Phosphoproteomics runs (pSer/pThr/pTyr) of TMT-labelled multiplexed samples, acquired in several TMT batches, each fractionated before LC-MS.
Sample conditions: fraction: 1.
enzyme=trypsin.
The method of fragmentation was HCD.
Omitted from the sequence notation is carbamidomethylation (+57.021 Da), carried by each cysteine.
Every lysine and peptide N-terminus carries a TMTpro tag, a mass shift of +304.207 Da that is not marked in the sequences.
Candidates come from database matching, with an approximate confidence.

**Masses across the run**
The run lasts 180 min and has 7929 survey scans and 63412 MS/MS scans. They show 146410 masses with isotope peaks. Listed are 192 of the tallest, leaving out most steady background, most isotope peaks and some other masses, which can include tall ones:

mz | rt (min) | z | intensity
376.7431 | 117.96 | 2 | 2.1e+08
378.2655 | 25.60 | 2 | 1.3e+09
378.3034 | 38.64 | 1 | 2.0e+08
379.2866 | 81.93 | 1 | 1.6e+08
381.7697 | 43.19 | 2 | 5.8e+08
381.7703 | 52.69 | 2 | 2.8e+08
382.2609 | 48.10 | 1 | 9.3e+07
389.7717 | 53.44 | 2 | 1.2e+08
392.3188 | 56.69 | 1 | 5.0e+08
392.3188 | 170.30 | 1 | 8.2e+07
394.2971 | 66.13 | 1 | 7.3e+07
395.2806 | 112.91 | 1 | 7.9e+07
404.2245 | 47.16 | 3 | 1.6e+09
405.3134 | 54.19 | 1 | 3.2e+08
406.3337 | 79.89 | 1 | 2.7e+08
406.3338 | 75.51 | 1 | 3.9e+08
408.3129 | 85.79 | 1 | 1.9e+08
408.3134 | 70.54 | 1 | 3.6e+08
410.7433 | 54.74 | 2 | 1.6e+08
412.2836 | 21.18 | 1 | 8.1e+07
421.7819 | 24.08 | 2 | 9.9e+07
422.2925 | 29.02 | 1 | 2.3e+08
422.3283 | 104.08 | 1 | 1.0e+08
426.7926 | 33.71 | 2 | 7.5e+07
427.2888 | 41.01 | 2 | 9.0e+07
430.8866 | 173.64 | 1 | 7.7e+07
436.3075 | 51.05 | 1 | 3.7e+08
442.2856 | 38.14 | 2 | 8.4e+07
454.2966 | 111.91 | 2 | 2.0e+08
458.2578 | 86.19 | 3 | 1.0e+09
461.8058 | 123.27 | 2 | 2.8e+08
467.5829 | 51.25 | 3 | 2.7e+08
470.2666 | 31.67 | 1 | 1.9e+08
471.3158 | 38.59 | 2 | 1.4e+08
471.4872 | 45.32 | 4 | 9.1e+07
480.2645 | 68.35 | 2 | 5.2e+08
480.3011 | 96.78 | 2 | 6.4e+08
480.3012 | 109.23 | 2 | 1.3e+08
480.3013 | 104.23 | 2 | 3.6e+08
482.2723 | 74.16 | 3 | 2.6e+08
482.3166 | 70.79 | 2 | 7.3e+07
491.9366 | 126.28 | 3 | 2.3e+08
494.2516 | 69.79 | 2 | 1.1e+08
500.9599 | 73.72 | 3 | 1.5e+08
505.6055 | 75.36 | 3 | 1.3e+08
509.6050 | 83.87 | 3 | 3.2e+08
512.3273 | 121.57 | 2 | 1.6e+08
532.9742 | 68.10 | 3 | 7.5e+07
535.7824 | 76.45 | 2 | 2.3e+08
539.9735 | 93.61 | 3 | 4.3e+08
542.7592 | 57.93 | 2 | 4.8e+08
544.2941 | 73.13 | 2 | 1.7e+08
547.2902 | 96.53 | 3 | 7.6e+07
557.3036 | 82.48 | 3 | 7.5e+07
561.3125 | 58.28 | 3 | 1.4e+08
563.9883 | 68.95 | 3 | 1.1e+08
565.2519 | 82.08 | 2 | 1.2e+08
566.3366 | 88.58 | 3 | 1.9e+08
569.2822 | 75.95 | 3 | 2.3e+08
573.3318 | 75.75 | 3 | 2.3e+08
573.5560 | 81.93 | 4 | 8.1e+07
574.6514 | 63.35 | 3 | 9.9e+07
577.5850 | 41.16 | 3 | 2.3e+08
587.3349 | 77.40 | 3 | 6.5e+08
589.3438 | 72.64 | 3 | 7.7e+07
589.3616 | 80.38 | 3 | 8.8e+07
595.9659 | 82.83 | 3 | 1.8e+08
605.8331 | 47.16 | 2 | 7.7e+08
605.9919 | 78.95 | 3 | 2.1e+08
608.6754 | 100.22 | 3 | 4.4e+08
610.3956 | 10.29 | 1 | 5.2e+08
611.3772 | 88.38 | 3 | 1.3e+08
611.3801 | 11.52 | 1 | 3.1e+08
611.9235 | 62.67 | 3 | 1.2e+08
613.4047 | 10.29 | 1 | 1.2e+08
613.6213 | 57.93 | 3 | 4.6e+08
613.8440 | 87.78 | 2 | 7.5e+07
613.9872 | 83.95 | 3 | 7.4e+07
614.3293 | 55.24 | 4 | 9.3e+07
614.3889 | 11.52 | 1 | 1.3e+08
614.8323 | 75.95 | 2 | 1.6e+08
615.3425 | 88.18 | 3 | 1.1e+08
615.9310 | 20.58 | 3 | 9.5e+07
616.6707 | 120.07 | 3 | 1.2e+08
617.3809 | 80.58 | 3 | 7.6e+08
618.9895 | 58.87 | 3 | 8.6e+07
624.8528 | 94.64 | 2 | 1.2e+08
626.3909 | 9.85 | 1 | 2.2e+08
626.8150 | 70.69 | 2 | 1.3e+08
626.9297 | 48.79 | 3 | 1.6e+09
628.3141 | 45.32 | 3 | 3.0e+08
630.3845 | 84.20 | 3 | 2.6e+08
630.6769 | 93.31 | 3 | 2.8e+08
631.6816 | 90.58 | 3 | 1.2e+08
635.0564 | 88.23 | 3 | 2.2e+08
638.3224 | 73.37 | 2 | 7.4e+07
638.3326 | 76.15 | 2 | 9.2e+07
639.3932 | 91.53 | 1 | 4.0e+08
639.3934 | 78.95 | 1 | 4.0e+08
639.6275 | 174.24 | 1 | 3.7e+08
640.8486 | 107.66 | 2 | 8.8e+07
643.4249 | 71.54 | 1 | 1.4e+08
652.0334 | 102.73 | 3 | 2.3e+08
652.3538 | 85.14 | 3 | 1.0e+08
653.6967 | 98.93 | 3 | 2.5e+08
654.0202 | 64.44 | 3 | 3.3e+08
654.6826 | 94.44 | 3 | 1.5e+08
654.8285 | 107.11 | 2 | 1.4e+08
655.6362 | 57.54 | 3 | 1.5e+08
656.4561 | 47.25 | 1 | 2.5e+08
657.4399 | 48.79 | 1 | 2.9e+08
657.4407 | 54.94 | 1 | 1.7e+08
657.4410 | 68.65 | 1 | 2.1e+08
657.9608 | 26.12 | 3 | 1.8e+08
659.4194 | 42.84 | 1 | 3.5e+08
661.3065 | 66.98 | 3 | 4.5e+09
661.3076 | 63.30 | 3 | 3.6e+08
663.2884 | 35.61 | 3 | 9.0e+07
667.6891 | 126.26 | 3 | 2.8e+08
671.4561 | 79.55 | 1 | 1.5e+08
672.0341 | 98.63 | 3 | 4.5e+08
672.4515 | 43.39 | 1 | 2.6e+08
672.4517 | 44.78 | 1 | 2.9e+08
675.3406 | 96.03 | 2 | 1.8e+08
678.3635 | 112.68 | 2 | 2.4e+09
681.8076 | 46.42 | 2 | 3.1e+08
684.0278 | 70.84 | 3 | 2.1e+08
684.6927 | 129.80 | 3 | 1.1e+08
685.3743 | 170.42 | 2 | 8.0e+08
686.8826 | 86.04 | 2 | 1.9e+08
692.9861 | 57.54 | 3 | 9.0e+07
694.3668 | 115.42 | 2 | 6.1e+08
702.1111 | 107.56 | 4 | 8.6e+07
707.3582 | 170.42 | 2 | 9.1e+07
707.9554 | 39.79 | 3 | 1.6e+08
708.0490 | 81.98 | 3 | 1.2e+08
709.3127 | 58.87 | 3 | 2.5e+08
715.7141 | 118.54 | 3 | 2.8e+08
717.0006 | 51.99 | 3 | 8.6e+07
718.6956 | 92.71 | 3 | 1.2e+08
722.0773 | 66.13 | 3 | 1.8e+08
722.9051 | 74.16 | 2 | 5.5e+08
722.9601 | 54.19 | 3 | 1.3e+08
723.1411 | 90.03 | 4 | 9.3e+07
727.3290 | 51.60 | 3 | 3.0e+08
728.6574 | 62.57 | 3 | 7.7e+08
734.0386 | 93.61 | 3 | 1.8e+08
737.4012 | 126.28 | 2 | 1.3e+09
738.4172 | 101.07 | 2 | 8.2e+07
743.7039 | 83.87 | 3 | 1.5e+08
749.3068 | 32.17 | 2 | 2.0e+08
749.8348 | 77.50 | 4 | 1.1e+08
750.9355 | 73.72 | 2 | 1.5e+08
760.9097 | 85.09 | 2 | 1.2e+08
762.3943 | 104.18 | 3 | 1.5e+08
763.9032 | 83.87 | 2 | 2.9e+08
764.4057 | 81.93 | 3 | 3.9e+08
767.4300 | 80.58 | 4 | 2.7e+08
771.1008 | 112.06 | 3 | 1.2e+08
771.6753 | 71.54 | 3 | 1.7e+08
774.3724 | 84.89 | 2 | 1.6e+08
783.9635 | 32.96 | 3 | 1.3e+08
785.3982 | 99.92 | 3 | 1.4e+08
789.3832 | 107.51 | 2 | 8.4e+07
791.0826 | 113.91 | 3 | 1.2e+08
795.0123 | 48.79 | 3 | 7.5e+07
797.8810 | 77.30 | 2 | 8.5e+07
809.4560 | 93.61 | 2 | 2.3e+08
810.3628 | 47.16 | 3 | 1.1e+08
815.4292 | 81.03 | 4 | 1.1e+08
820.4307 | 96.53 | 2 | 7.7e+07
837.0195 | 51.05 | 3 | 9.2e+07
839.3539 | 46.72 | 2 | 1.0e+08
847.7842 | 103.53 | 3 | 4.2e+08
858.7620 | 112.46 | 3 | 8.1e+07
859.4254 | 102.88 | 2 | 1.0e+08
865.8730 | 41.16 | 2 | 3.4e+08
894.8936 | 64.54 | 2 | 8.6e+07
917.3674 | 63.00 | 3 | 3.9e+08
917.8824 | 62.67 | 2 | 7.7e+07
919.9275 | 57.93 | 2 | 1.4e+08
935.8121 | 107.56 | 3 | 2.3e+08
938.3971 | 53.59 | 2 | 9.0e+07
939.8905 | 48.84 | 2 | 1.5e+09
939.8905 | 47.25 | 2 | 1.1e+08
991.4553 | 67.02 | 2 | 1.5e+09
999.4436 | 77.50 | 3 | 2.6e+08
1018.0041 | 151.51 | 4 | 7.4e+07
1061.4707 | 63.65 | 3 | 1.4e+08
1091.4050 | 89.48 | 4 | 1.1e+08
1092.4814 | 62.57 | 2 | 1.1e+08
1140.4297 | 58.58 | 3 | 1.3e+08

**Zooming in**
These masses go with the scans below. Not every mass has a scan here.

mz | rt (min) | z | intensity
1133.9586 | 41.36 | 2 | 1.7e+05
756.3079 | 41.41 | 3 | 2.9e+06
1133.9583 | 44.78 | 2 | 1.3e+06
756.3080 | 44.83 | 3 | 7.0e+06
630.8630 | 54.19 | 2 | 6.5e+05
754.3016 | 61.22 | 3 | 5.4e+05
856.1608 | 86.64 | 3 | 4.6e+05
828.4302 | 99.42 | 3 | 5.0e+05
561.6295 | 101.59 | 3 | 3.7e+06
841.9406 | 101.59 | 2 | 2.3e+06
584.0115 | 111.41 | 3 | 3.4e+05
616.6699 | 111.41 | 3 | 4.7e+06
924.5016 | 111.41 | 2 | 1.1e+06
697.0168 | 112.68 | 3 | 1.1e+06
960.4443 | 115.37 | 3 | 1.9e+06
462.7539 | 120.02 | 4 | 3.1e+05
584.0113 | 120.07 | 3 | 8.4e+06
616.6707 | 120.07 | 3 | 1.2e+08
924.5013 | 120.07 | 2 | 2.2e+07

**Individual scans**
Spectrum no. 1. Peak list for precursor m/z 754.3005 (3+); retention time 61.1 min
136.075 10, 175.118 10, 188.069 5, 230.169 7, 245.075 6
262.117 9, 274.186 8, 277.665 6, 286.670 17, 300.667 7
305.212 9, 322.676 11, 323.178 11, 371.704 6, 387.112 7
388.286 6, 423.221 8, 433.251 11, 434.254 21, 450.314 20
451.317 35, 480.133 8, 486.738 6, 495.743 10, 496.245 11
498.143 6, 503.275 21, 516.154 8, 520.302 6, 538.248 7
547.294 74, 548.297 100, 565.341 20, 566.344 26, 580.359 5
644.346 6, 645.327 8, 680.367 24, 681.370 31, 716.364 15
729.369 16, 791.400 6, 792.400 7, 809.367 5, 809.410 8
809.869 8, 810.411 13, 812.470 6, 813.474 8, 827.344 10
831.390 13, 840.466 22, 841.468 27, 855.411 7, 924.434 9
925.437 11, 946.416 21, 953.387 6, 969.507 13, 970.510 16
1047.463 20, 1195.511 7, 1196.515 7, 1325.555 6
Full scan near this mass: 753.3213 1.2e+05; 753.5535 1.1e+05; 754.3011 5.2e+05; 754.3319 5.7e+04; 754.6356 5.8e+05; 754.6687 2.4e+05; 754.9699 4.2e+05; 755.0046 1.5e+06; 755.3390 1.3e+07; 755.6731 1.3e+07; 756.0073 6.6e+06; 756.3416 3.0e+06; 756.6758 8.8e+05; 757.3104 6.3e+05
What it could be:
1) ES(+79.97)PEGS(+79.97)YTDDANQEVR (prob. 0.85)
2) ES(+79.97)PEGSY(+79.97)TDDANQEVR (prob. 0.10)
These differ only in where the modification sits.
Ion assignments, assuming the first:
136.08 imm. Y
175.12 y(1)
274.19 y(2)
305.21 cleaved tag
434.25 b(1)
503.28 b(2)-H3PO4
645.33 y(5)
716.36 y(6)
729.37 b(4)-H3PO4
827.34 b(4)
831.39 y(7)
946.42 y(8)
953.39 b(6)-H3PO4
1047.46 y(9)

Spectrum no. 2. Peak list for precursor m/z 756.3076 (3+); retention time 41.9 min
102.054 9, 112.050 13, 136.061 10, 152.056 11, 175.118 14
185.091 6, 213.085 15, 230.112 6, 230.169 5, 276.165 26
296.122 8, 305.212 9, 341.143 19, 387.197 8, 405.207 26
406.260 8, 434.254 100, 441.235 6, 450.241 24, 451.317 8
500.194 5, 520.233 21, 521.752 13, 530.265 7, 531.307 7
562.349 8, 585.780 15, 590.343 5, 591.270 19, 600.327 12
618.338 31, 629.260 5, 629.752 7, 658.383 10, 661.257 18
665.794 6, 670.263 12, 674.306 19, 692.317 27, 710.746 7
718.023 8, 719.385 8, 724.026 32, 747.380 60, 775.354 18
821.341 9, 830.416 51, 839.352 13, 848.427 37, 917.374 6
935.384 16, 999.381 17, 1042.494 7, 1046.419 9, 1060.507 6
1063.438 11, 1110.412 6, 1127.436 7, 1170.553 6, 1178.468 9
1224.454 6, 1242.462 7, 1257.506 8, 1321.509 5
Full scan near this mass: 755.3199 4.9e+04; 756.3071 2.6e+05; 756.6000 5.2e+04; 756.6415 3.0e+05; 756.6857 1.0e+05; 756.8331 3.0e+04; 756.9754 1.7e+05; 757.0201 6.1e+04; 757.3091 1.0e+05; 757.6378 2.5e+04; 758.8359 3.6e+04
What it could be:
1) EPSET(+79.97)PDQCM(+15.99)TADETR (prob. 0.99)
Ion assignments:
102.05 imm. E
175.12 y(1)
185.09 int(PS)
213.09 int(PD)
276.17 y(2)
305.21 cleaved tag
341.14 int(PDQ)
387.20 y(3)-H2O
405.21 y(3)
406.26 a(1)
434.25 b(1)
500.19 y(8)++
520.23 y(4)
531.31 b(2)
590.34 a(3)
591.27 y(5)
600.33 b(3)-H2O
618.34 b(3)
661.26 y(11)-H2O++
670.26 y(11)++
674.31 y(6)-H2O
692.32 y(6)
719.39 a(4)
747.38 b(4)
775.35 y(7)-CH4SO
821.34 y(7)-H2O
830.42 b(5)-H3PO4
839.35 y(7)
935.38 y(8)-CH4SO
999.38 y(8)
1042.49 b(7)-H3PO4
1063.44 y(9)-CH4SO
1110.41 y(9)-NH3
1127.44 y(9)
1170.55 b(8)-H3PO4
1178.47 y(10)-CH4SO
1224.45 y(10)-H2O
1242.46 y(10)
1321.51 y(11)-H2O

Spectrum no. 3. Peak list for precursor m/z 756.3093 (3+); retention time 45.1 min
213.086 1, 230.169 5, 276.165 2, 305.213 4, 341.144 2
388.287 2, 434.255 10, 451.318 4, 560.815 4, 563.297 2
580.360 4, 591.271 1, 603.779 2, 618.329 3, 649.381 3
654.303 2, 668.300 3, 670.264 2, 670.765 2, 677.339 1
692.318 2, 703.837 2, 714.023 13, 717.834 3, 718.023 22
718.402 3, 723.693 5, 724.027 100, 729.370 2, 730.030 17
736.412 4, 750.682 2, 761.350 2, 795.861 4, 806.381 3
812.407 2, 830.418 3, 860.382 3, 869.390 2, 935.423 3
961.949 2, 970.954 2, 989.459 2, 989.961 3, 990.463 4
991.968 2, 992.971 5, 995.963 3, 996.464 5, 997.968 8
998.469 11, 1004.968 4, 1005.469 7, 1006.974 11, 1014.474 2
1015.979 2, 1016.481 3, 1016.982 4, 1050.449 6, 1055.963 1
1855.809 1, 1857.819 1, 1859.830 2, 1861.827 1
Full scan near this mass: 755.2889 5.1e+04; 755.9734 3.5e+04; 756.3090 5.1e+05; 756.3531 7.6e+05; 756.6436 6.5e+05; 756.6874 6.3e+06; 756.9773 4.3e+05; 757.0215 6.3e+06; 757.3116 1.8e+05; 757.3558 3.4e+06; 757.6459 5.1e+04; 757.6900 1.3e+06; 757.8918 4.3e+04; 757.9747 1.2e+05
The same precursor as scan 2, but 3 min later. Shared peaks include scan 2's b(1), y(2), y(5), y(6) and y(11)++.
What it could be:
1) EPSET(+79.97)PDQCM(+15.99)TADETR (prob. 0.75)
2) EPS(+79.97)ETPDQCM(+15.99)TADETR (prob. 0.05)
3) other (prob. 0.20)
These differ only in where the modification sits.
Ion assignments, assuming the first:
276.17 y(2)
305.21 cleaved tag
434.26 b(1)
591.27 y(5)
670.26 y(11)++
670.77 y(11)++ isotope
692.32 y(6)
729.37 b(4)-H2O
830.42 b(5)-H3PO4

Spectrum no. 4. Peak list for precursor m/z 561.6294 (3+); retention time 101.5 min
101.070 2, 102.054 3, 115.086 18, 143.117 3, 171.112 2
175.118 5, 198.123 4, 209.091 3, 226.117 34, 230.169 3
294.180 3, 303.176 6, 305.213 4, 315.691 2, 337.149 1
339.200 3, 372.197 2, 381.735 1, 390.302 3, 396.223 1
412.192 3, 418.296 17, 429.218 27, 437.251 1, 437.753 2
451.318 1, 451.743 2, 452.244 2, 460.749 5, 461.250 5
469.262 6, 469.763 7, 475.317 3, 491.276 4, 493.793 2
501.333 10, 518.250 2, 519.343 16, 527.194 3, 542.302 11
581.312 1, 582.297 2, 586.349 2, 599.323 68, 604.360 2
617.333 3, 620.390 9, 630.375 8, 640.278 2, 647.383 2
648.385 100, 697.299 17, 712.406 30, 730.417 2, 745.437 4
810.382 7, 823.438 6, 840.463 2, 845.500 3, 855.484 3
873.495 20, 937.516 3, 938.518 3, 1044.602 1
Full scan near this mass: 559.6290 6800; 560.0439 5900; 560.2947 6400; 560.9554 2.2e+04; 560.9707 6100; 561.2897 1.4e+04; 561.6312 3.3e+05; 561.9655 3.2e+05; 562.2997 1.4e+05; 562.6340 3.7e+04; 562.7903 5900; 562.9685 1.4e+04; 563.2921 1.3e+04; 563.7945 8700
What it could be:
1) LTEPQLGLGS(+79.97)QR (prob. 0.99)
Ion assignments:
101.07 imm. Q
102.05 imm. E
143.12 int(LG-CO)
171.11 int(LG)
175.12 y(1)
198.12 int(PQ-CO)
226.12 int(PQ)
303.18 y(2)
305.21 cleaved tag
339.20 int(PQL)
372.20 y(3)-H3PO4
390.30 a(1)
396.22 int(PQLG)
418.30 b(1)
429.22 y(4)-H3PO4
469.26 y(9)-H3PO4++
469.76 y(9)-H3PO4++ isotope
501.33 b(2)-H2O
518.25 y(9)++
519.34 b(2)
527.19 y(4)
542.30 y(5)-H3PO4
599.32 y(6)-H3PO4
620.39 a(3)
630.38 b(3)-H2O
640.28 y(5)
648.39 b(3)
697.30 y(6)
712.41 y(7)-H3PO4
745.44 b(4)
810.38 y(7)
840.46 y(8)-H3PO4
845.50 a(5)
855.48 b(5)-H2O
873.50 b(5)
937.52 y(9)-H3PO4
938.52 y(9)-H3PO4 isotope

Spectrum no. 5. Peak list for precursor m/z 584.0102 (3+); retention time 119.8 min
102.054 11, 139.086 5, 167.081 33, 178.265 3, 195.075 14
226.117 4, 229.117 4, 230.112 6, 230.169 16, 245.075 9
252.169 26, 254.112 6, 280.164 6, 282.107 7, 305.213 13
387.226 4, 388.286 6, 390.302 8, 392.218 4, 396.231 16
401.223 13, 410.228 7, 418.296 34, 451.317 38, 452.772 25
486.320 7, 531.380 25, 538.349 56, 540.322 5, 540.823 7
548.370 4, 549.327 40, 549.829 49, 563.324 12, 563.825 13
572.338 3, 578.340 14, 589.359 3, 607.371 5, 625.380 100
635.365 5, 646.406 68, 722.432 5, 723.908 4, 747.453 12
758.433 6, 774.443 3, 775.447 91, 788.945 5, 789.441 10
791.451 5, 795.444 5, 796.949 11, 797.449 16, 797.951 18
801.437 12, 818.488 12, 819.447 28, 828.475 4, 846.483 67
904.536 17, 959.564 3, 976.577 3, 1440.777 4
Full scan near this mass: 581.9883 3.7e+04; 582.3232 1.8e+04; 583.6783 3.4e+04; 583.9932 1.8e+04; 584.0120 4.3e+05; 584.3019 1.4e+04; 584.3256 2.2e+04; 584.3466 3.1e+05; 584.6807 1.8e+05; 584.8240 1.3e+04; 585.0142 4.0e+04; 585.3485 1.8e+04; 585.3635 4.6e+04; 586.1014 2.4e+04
What it could be:
1) LLDEALS(-18.01)PSSK (prob. 0.90)
Ion assignments:
102.05 imm. E
139.09 int(S(-18.01)P-CO)
167.08 int(S(-18.01)P)
229.12 int(LD)
245.08 int(DE)
254.11 int(S(-18.01)PS)
280.16 int(LS(-18.01)P)
305.21 cleaved tag
387.23 y(5)-H2O++
390.30 a(1)
396.23 y(5)++
418.30 b(1)
451.32 y(1)
452.77 y(6)++
531.38 b(2)
538.35 y(2)
607.37 y(3)-H2O
625.38 y(3)
646.41 b(3)
722.43 y(4)
747.45 a(4)
775.45 b(4)
791.45 y(5)
818.49 a(5)
828.48 b(5)-H2O
846.48 b(5)
904.54 y(6)
959.56 b(6)

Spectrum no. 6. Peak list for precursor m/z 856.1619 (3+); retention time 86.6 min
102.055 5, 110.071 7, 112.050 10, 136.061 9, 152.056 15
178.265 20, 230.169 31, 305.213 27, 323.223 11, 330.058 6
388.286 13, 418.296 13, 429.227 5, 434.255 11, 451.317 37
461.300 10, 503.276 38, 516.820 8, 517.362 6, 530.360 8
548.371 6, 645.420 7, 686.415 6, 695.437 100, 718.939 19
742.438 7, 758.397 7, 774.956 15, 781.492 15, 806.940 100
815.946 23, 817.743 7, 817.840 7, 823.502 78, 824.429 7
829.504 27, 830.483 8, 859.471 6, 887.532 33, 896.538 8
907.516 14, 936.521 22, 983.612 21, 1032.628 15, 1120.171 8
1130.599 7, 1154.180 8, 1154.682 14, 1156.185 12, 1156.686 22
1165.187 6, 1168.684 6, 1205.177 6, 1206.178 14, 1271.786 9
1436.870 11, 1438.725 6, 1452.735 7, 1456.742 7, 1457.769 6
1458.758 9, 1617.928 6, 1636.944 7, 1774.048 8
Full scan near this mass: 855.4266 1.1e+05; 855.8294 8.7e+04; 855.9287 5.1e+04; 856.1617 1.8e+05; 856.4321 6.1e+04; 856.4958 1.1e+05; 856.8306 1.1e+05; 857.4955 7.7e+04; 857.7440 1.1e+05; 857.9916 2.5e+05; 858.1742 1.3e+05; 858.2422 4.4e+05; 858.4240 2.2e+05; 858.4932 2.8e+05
What it could be:
1) ES(+79.97)PKPKPDPFK (prob. 0.98)
Ion assignments:
102.06 imm. E
305.21 cleaved tag
434.26 b(1)
451.32 y(1)
503.28 b(2)-H3PO4
516.82 b(4)-H3PO4++
530.36 int(PK)
695.44 y(3)
718.94 y(7)++
742.44 int(PKPD)
781.49 b(6)-H3PO4++
823.50 prec-H3PO4+++
830.48 b(6)++
887.53 b(8)-H3PO4++
907.52 y(5)
936.52 b(8)++
983.61 y(9)++
1032.63 b(4)-H3PO4
1130.60 b(4)
1271.79 int(PKPKPD)
1436.87 y(7)
1774.05 b(8)-H3PO4

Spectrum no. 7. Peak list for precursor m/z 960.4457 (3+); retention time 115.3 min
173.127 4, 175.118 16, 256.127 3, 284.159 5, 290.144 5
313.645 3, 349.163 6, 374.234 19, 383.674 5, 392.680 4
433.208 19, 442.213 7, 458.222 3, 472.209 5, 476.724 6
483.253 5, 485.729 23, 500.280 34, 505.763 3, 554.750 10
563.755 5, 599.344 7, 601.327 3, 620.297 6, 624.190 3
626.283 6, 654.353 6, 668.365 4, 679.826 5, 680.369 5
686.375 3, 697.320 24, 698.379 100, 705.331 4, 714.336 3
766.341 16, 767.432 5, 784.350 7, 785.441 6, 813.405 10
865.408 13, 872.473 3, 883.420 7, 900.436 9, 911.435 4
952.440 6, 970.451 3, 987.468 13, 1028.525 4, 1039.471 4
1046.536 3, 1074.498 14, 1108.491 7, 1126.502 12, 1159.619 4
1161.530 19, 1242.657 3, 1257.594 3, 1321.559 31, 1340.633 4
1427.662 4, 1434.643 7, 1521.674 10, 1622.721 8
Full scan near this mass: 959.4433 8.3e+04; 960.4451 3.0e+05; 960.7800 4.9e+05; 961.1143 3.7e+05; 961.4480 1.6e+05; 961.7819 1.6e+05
What it could be:
1) S(+79.97)PGASVSSSLTSLCSSSSDPTPLDR (prob. 0.99)
Ion assignments:
175.12 y(1)
290.14 y(2)
442.21 y(8)-NH3++
472.21 b(1)
483.25 y(4)-NH3
485.73 y(9)-NH3++
500.28 y(4)
599.34 b(4)-H3PO4
601.33 y(5)
626.28 b(3)
680.37 y(6)-H2O
686.38 b(5)-H3PO4
697.32 b(4)
698.38 y(6)
766.34 b(5)-H2O
784.35 b(5)
785.44 b(6)-H3PO4
813.41 y(7)
865.41 b(6)-H2O
872.47 b(7)-H3PO4
883.42 b(6)
900.44 y(8)
952.44 b(7)-H2O
970.45 b(7)
987.47 y(9)
1039.47 b(8)-H2O
1046.54 b(9)-H3PO4
1074.50 y(10)
1126.50 b(9)-H2O
1159.62 b(10)-H3PO4
1161.53 y(11)
1257.59 b(10)
1321.56 y(12)
1340.63 b(11)-H2O
1427.66 b(12)-H2O
1434.64 y(13)
1521.67 y(14)
1622.72 y(15)

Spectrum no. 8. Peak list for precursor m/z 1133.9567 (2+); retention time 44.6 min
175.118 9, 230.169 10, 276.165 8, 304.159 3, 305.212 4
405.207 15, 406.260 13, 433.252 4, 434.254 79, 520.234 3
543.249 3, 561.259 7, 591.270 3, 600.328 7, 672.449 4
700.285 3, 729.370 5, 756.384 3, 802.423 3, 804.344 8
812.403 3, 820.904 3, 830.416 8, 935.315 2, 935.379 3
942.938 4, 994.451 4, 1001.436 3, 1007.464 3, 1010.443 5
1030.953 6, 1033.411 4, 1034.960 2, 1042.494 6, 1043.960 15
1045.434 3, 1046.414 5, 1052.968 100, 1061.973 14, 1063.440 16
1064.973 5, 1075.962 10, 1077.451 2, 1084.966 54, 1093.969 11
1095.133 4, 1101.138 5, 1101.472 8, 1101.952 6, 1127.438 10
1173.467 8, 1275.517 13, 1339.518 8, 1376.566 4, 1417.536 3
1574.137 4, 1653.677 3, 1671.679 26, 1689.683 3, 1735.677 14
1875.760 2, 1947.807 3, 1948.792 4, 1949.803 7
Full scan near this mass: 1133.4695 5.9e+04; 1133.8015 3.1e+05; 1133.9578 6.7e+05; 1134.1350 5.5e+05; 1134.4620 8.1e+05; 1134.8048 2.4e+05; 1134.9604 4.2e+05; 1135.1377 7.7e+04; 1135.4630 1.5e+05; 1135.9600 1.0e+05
Same neutral mass as scan 2, in a different charge state, but 3 min later. Recurring here: scan 2's b(1), y(1), y(2), y(3), y(4), y(5) and y(9).
What it could be:
1) EPSET(+79.97)PDQCM(+15.99)TADETR (prob. 0.50)
2) EPS(+79.97)ETPDQCM(+15.99)TADETR (prob. 0.45)
These differ only in where the modification sits.
Ion assignments, assuming the first:
175.12 y(1)
276.17 y(2)
305.21 cleaved tag
405.21 y(3)
406.26 a(1)
434.25 b(1)
520.23 y(4)
591.27 y(5)
600.33 b(3)-H2O
729.37 b(4)-H2O
830.42 b(5)-H3PO4
935.38 y(8)-CH4SO
1042.49 b(7)-H3PO4
1063.44 y(9)-CH4SO
1084.97 prec-H3PO4++
1101.95 prec-CH4SO++
1127.44 y(9)
1275.52 y(11)-CH4SO
1339.52 y(11)
1735.68 y(15)-H3PO4

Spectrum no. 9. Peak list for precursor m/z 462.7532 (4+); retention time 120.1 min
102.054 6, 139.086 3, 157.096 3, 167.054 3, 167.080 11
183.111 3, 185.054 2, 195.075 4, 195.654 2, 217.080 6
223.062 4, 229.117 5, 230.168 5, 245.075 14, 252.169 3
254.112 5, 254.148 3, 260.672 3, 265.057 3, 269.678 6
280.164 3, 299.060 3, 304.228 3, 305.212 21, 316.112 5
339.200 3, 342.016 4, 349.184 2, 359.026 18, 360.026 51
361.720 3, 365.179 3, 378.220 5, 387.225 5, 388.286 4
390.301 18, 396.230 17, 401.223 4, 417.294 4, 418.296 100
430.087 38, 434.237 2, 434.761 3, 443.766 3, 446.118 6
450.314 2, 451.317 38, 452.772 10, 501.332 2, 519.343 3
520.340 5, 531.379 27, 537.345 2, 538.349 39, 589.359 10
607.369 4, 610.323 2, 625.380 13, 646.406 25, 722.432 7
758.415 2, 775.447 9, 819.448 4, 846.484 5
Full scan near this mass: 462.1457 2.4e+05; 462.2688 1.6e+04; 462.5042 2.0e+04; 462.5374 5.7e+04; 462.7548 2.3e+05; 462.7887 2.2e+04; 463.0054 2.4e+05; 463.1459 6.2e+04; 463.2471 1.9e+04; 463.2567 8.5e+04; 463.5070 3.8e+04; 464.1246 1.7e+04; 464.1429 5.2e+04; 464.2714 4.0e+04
Against scan 5, the neutral mass is about 97.97 Da heavier. Shared peaks include that scan's b(2), b(3), b(4), b(5), y(1), y(2), y(3) and y(4).
What it could be:
1) LLDEALS(+79.97)PSSK (prob. 0.99)
Ion assignments:
102.05 imm. E
217.08 int(DE-CO)
229.12 int(LD)
245.08 int(DE)
260.67 y(2)-H2O++
265.06 int(S(+79.97)P)
269.68 y(2)++
305.21 cleaved tag
316.11 int(DEA)
361.72 y(4)++
390.30 a(1)
396.23 y(5)-H3PO4++
418.30 b(1)
451.32 y(1)
452.77 y(6)-H3PO4++
520.34 y(2)-H2O
531.38 b(2)
538.35 y(2)
607.37 y(3)-H2O
610.32 y(9)-H3PO4++
625.38 y(3)
646.41 b(3)
722.43 y(4)
775.45 b(4)
846.48 b(5)

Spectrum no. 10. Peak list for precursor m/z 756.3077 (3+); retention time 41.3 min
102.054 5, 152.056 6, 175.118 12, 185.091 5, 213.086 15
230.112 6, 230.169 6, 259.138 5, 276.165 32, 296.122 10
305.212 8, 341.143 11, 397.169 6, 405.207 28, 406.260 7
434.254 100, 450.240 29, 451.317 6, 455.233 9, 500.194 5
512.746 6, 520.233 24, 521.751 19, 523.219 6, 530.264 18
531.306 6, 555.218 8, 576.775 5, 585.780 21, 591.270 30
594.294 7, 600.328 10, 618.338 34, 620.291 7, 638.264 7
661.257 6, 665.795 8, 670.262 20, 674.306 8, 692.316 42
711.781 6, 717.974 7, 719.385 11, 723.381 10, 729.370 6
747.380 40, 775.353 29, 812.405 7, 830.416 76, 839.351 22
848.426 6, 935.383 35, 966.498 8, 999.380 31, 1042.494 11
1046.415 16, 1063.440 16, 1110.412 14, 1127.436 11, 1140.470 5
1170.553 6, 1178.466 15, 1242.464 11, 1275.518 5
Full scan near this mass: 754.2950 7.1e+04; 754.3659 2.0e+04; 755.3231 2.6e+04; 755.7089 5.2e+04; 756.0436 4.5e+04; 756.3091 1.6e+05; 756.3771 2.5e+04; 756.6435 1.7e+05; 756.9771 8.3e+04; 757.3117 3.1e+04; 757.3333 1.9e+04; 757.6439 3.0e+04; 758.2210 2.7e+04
Same precursor as scan 2. Recurring here: that scan's y(5), y(6), y(7), y(8), y(8)++, y(9), y(10) and y(11)++.
What it could be:
1) EPSET(+79.97)PDQCM(+15.99)TADETR (prob. 0.99)
Ion assignments:
102.05 imm. E
175.12 y(1)
185.09 int(PS)
213.09 int(PD)
259.14 y(2)-NH3
276.17 y(2)
305.21 cleaved tag
341.14 int(PDQ)
405.21 y(3)
406.26 a(1)
434.25 b(1)
500.19 y(8)++
520.23 y(4)
531.31 b(2)
555.22 y(9)-H2O++
591.27 y(5)
600.33 b(3)-H2O
618.34 b(3)
638.26 y(11)-CH4SO++
661.26 y(11)-H2O++
670.26 y(11)++
674.31 y(6)-H2O
692.32 y(6)
711.78 y(12)-H3PO4++
719.39 a(4)
729.37 b(4)-H2O
747.38 b(4)
775.35 y(7)-CH4SO
830.42 b(5)-H3PO4
839.35 y(7)
935.38 y(8)-CH4SO
999.38 y(8)
1042.49 b(7)-H3PO4
1063.44 y(9)-CH4SO
1110.41 y(9)-NH3
1127.44 y(9)
1140.47 b(7)
1170.55 b(8)-H3PO4
1178.47 y(10)-CH4SO
1242.46 y(10)
1275.52 y(11)-CH4SO

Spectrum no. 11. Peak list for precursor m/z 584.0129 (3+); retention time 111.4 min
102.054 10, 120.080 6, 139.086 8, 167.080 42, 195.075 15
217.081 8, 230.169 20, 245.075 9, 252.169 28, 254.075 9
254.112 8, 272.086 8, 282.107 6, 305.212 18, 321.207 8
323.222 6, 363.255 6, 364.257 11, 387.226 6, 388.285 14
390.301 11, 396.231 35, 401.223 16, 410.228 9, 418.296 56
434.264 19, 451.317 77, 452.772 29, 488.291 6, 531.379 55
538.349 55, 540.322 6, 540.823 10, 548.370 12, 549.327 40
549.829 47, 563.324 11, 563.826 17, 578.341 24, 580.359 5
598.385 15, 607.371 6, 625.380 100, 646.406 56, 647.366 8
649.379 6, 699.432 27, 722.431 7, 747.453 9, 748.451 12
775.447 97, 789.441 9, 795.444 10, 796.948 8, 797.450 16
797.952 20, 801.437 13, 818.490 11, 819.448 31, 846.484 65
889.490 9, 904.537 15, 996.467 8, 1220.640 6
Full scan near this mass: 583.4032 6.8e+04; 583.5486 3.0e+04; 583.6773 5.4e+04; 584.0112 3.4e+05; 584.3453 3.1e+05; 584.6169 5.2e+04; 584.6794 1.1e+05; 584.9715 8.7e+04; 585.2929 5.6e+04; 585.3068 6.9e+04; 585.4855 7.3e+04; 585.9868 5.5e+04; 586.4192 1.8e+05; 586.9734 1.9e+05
Same precursor as scan 5, but 8 min earlier. Recurring here: scan 5's b(5), y(1), y(2), y(3), y(4), y(5)++, y(6) and y(6)++.
What it could be:
1) LLDEALS(-18.01)PSSK (prob. 0.90)
Ion assignments:
102.05 imm. E
139.09 int(S(-18.01)P-CO)
167.08 int(S(-18.01)P)
217.08 int(DE-CO)
245.08 int(DE)
254.11 int(S(-18.01)PS)
305.21 cleaved tag
387.23 y(5)-H2O++
390.30 a(1)
396.23 y(5)++
418.30 b(1)
451.32 y(1)
452.77 y(6)++
488.29 y(7)++
531.38 b(2)
538.35 y(2)
607.37 y(3)-H2O
625.38 y(3)
646.41 b(3)
722.43 y(4)
747.45 a(4)
775.45 b(4)
818.49 a(5)
846.48 b(5)
904.54 y(6)

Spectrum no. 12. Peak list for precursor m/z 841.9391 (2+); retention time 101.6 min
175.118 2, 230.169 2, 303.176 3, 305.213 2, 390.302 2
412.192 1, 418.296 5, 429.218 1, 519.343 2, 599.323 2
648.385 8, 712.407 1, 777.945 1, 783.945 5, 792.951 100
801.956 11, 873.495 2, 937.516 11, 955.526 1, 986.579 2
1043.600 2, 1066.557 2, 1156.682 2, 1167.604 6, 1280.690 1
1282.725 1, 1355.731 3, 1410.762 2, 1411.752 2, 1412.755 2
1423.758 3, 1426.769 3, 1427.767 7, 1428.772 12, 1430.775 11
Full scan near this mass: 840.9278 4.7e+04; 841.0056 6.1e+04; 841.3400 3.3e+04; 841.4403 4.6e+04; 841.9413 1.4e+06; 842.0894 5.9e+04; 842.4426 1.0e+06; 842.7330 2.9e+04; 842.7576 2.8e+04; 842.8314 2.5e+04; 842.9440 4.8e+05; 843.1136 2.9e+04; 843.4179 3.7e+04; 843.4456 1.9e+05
The same neutral mass as scan 4, at another charge and at about the same time. Shared peaks include scan 4's b(1), b(2), b(3), b(5), y(1) and y(2).
What it could be:
1) LTEPQLGLGS(+79.97)QR (prob. 0.98)
Ion assignments:
175.12 y(1)
303.18 y(2)
305.21 cleaved tag
390.30 a(1)
418.30 b(1)
429.22 y(4)-H3PO4
519.34 b(2)
599.32 y(6)-H3PO4
648.39 b(3)
712.41 y(7)-H3PO4
792.95 prec-H3PO4++
873.50 b(5)
937.52 y(9)-H3PO4
986.58 b(6)
1043.60 b(7)
1066.56 y(10)-H3PO4
1156.68 b(8)
1167.60 y(11)-H3PO4
1282.73 b(10)-H3PO4

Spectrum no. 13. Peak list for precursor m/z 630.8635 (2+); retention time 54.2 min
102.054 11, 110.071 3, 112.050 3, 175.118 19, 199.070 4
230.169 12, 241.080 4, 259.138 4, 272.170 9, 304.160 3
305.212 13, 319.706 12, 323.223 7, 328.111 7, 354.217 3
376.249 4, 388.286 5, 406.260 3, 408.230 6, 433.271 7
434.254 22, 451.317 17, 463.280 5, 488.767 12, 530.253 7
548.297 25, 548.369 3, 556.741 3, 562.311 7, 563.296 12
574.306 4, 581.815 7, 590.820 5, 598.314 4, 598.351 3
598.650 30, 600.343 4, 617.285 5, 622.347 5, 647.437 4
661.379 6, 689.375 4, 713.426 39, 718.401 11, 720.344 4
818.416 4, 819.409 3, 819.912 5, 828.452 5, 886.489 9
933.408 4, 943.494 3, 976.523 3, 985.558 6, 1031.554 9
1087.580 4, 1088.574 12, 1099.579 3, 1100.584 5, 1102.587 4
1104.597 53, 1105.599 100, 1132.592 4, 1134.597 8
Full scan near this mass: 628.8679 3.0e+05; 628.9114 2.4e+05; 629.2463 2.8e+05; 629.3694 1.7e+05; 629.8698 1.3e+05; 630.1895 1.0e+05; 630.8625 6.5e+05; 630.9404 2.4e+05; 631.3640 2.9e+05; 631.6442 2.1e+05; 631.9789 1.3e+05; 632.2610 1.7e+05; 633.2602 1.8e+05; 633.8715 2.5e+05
What it could be:
1) QDLGPAVTR (prob. 0.99)
Ion assignments:
175.12 y(1)
259.14 y(2)-NH3
305.21 cleaved tag
433.27 b(1)
548.30 b(2)
600.34 y(6)
622.35 prec-NH3++
661.38 b(3)
713.43 y(7)
718.40 b(4)
828.45 y(8)
886.49 b(6)
985.56 b(7)

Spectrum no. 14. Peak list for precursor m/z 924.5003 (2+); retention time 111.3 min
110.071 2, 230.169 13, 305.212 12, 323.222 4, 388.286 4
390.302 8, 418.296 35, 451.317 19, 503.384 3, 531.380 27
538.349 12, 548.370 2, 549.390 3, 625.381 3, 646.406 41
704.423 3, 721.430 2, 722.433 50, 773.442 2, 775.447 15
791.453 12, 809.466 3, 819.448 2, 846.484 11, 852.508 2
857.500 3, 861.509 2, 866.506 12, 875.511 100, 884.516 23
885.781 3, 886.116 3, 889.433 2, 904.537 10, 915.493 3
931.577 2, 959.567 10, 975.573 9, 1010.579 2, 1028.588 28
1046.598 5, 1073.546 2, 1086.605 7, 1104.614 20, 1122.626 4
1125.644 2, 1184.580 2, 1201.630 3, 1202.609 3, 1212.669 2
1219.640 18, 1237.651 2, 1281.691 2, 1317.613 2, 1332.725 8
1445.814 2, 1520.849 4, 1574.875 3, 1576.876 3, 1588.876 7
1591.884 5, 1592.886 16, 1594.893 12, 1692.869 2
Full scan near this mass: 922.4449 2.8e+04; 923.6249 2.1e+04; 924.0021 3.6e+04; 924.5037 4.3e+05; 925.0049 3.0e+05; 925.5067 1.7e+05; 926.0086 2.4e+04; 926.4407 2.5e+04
Same neutral mass as scan 9, in a different charge state, but 9 min earlier. Shared peaks include scan 9's b(2), b(3), b(4), b(5), y(1), y(2), y(3) and y(4).
What it could be:
1) LLDEALS(+79.97)PSSK (prob. 0.99)
Ion assignments:
305.21 cleaved tag
390.30 a(1)
418.30 b(1)
451.32 y(1)
503.38 a(2)
531.38 b(2)
538.35 y(2)
625.38 y(3)
646.41 b(3)
704.42 y(4)-H2O
722.43 y(4)
775.45 b(4)
791.45 y(5)-H3PO4
846.48 b(5)
875.51 prec-H3PO4++
889.43 y(5)
904.54 y(6)-H3PO4
915.49 prec-H2O++
931.58 a(6)
959.57 b(6)
975.57 y(7)-H3PO4
1028.59 b(7)-H3PO4
1073.55 y(7)
1104.61 y(8)-H3PO4
1125.64 b(8)-H3PO4
1184.58 y(8)-H2O
1212.67 b(9)-H3PO4
1219.64 y(9)-H3PO4
1317.61 y(9)
1332.73 y(10)-H3PO4

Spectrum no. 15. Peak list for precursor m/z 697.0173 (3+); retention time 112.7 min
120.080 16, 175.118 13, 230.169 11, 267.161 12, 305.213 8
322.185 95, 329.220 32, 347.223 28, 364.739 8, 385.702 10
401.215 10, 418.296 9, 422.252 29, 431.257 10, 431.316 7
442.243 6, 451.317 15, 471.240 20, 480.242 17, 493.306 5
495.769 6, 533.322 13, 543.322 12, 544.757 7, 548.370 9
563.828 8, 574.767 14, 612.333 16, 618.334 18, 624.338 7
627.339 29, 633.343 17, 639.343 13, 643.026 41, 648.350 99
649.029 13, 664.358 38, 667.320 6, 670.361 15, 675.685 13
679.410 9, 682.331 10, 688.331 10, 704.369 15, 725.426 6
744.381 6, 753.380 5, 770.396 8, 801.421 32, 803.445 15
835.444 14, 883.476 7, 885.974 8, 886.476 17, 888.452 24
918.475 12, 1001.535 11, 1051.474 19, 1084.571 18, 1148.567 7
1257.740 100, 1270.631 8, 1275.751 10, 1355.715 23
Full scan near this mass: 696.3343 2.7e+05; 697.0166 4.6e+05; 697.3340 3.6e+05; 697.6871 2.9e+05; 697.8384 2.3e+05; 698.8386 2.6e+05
What it could be:
1) RLT(+79.97)ADM(+15.99)ISPPLGDFR (prob. 0.98)
Ion assignments:
120.08 imm. F
175.12 y(1)
305.21 cleaved tag
322.19 y(2)
329.22 b(3)-H3PO4++
364.74 b(4)-H3PO4++
401.22 y(7)++
422.25 b(5)-H3PO4++
471.24 b(5)++
480.24 int(PPLGD)
495.77 b(6)-H3PO4++
544.76 b(6)++
664.36 prec-H3PO4+++
675.69 prec-CH4SO+++
704.37 y(6)
801.42 y(7)
835.44 b(13)-H3PO4++
888.45 y(8)
1001.54 y(9)
1084.57 y(10)-CH4SO
1148.57 y(10)
1270.63 y(12)-CH4SO

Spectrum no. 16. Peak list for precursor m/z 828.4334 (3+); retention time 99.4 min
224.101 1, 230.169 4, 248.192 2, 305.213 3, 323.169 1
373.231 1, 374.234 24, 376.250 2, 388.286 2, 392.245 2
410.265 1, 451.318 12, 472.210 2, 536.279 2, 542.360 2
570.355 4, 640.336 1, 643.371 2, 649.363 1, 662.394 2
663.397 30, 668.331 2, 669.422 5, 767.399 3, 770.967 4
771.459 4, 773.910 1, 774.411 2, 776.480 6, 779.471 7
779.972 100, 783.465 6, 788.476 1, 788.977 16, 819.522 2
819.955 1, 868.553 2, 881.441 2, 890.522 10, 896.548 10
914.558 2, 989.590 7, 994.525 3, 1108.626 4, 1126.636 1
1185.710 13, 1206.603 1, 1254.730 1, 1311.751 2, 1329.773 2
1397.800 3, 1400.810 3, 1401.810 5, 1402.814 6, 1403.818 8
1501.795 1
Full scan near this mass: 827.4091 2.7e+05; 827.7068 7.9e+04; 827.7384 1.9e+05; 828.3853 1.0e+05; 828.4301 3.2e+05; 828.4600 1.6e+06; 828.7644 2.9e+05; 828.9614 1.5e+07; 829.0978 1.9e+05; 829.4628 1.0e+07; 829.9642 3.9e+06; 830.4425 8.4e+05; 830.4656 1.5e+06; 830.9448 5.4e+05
What it could be:
1) APST(+79.97)PVPPS(+79.97)PAPTPGLTK (prob. 0.20)
2) APS(+79.97)TPVPPS(+79.97)PAPTPGLTK (prob. 0.10)
3) other (prob. 0.70)
These differ only in where the modification sits.
Ion assignments, assuming the first:
305.21 cleaved tag
376.25 b(1)
410.27 y(5)++
451.32 y(1)
643.37 b(4)-H3PO4
773.91 y(12)++
774.41 y(12)++ isotope
819.52 y(5)
1185.71 y(9)
1254.73 y(10)-H3PO4

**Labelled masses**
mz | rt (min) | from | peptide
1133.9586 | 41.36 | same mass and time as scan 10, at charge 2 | EPSET(+79.97)PDQCM(+15.99)TADETR
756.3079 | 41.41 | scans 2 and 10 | EPSET(+79.97)PDQCM(+15.99)TADETR
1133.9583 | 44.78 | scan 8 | EPSET(+79.97)PDQCM(+15.99)TADETR (site uncertain)
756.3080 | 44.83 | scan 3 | EPSET(+79.97)PDQCM(+15.99)TADETR (site uncertain)
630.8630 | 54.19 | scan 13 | QDLGPAVTR
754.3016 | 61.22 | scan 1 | ES(+79.97)PEGS(+79.97)YTDDANQEVR (site uncertain)
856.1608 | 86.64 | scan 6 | ES(+79.97)PKPKPDPFK
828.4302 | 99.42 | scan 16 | APST(+79.97)PVPPS(+79.97)PAPTPGLTK (only a guess)
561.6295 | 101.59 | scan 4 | LTEPQLGLGS(+79.97)QR
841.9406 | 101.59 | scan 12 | LTEPQLGLGS(+79.97)QR
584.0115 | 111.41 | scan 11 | LLDEALS(-18.01)PSSK
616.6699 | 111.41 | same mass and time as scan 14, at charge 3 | LLDEALS(+79.97)PSSK
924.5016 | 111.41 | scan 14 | LLDEALS(+79.97)PSSK
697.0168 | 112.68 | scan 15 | RLT(+79.97)ADM(+15.99)ISPPLGDFR
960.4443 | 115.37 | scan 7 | S(+79.97)PGASVSSSLTSLCSSSSDPTPLDR
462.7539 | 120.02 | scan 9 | LLDEALS(+79.97)PSSK
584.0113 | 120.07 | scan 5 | LLDEALS(-18.01)PSSK
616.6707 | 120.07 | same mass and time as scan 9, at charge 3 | LLDEALS(+79.97)PSSK
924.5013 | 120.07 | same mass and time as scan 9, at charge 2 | LLDEALS(+79.97)PSSK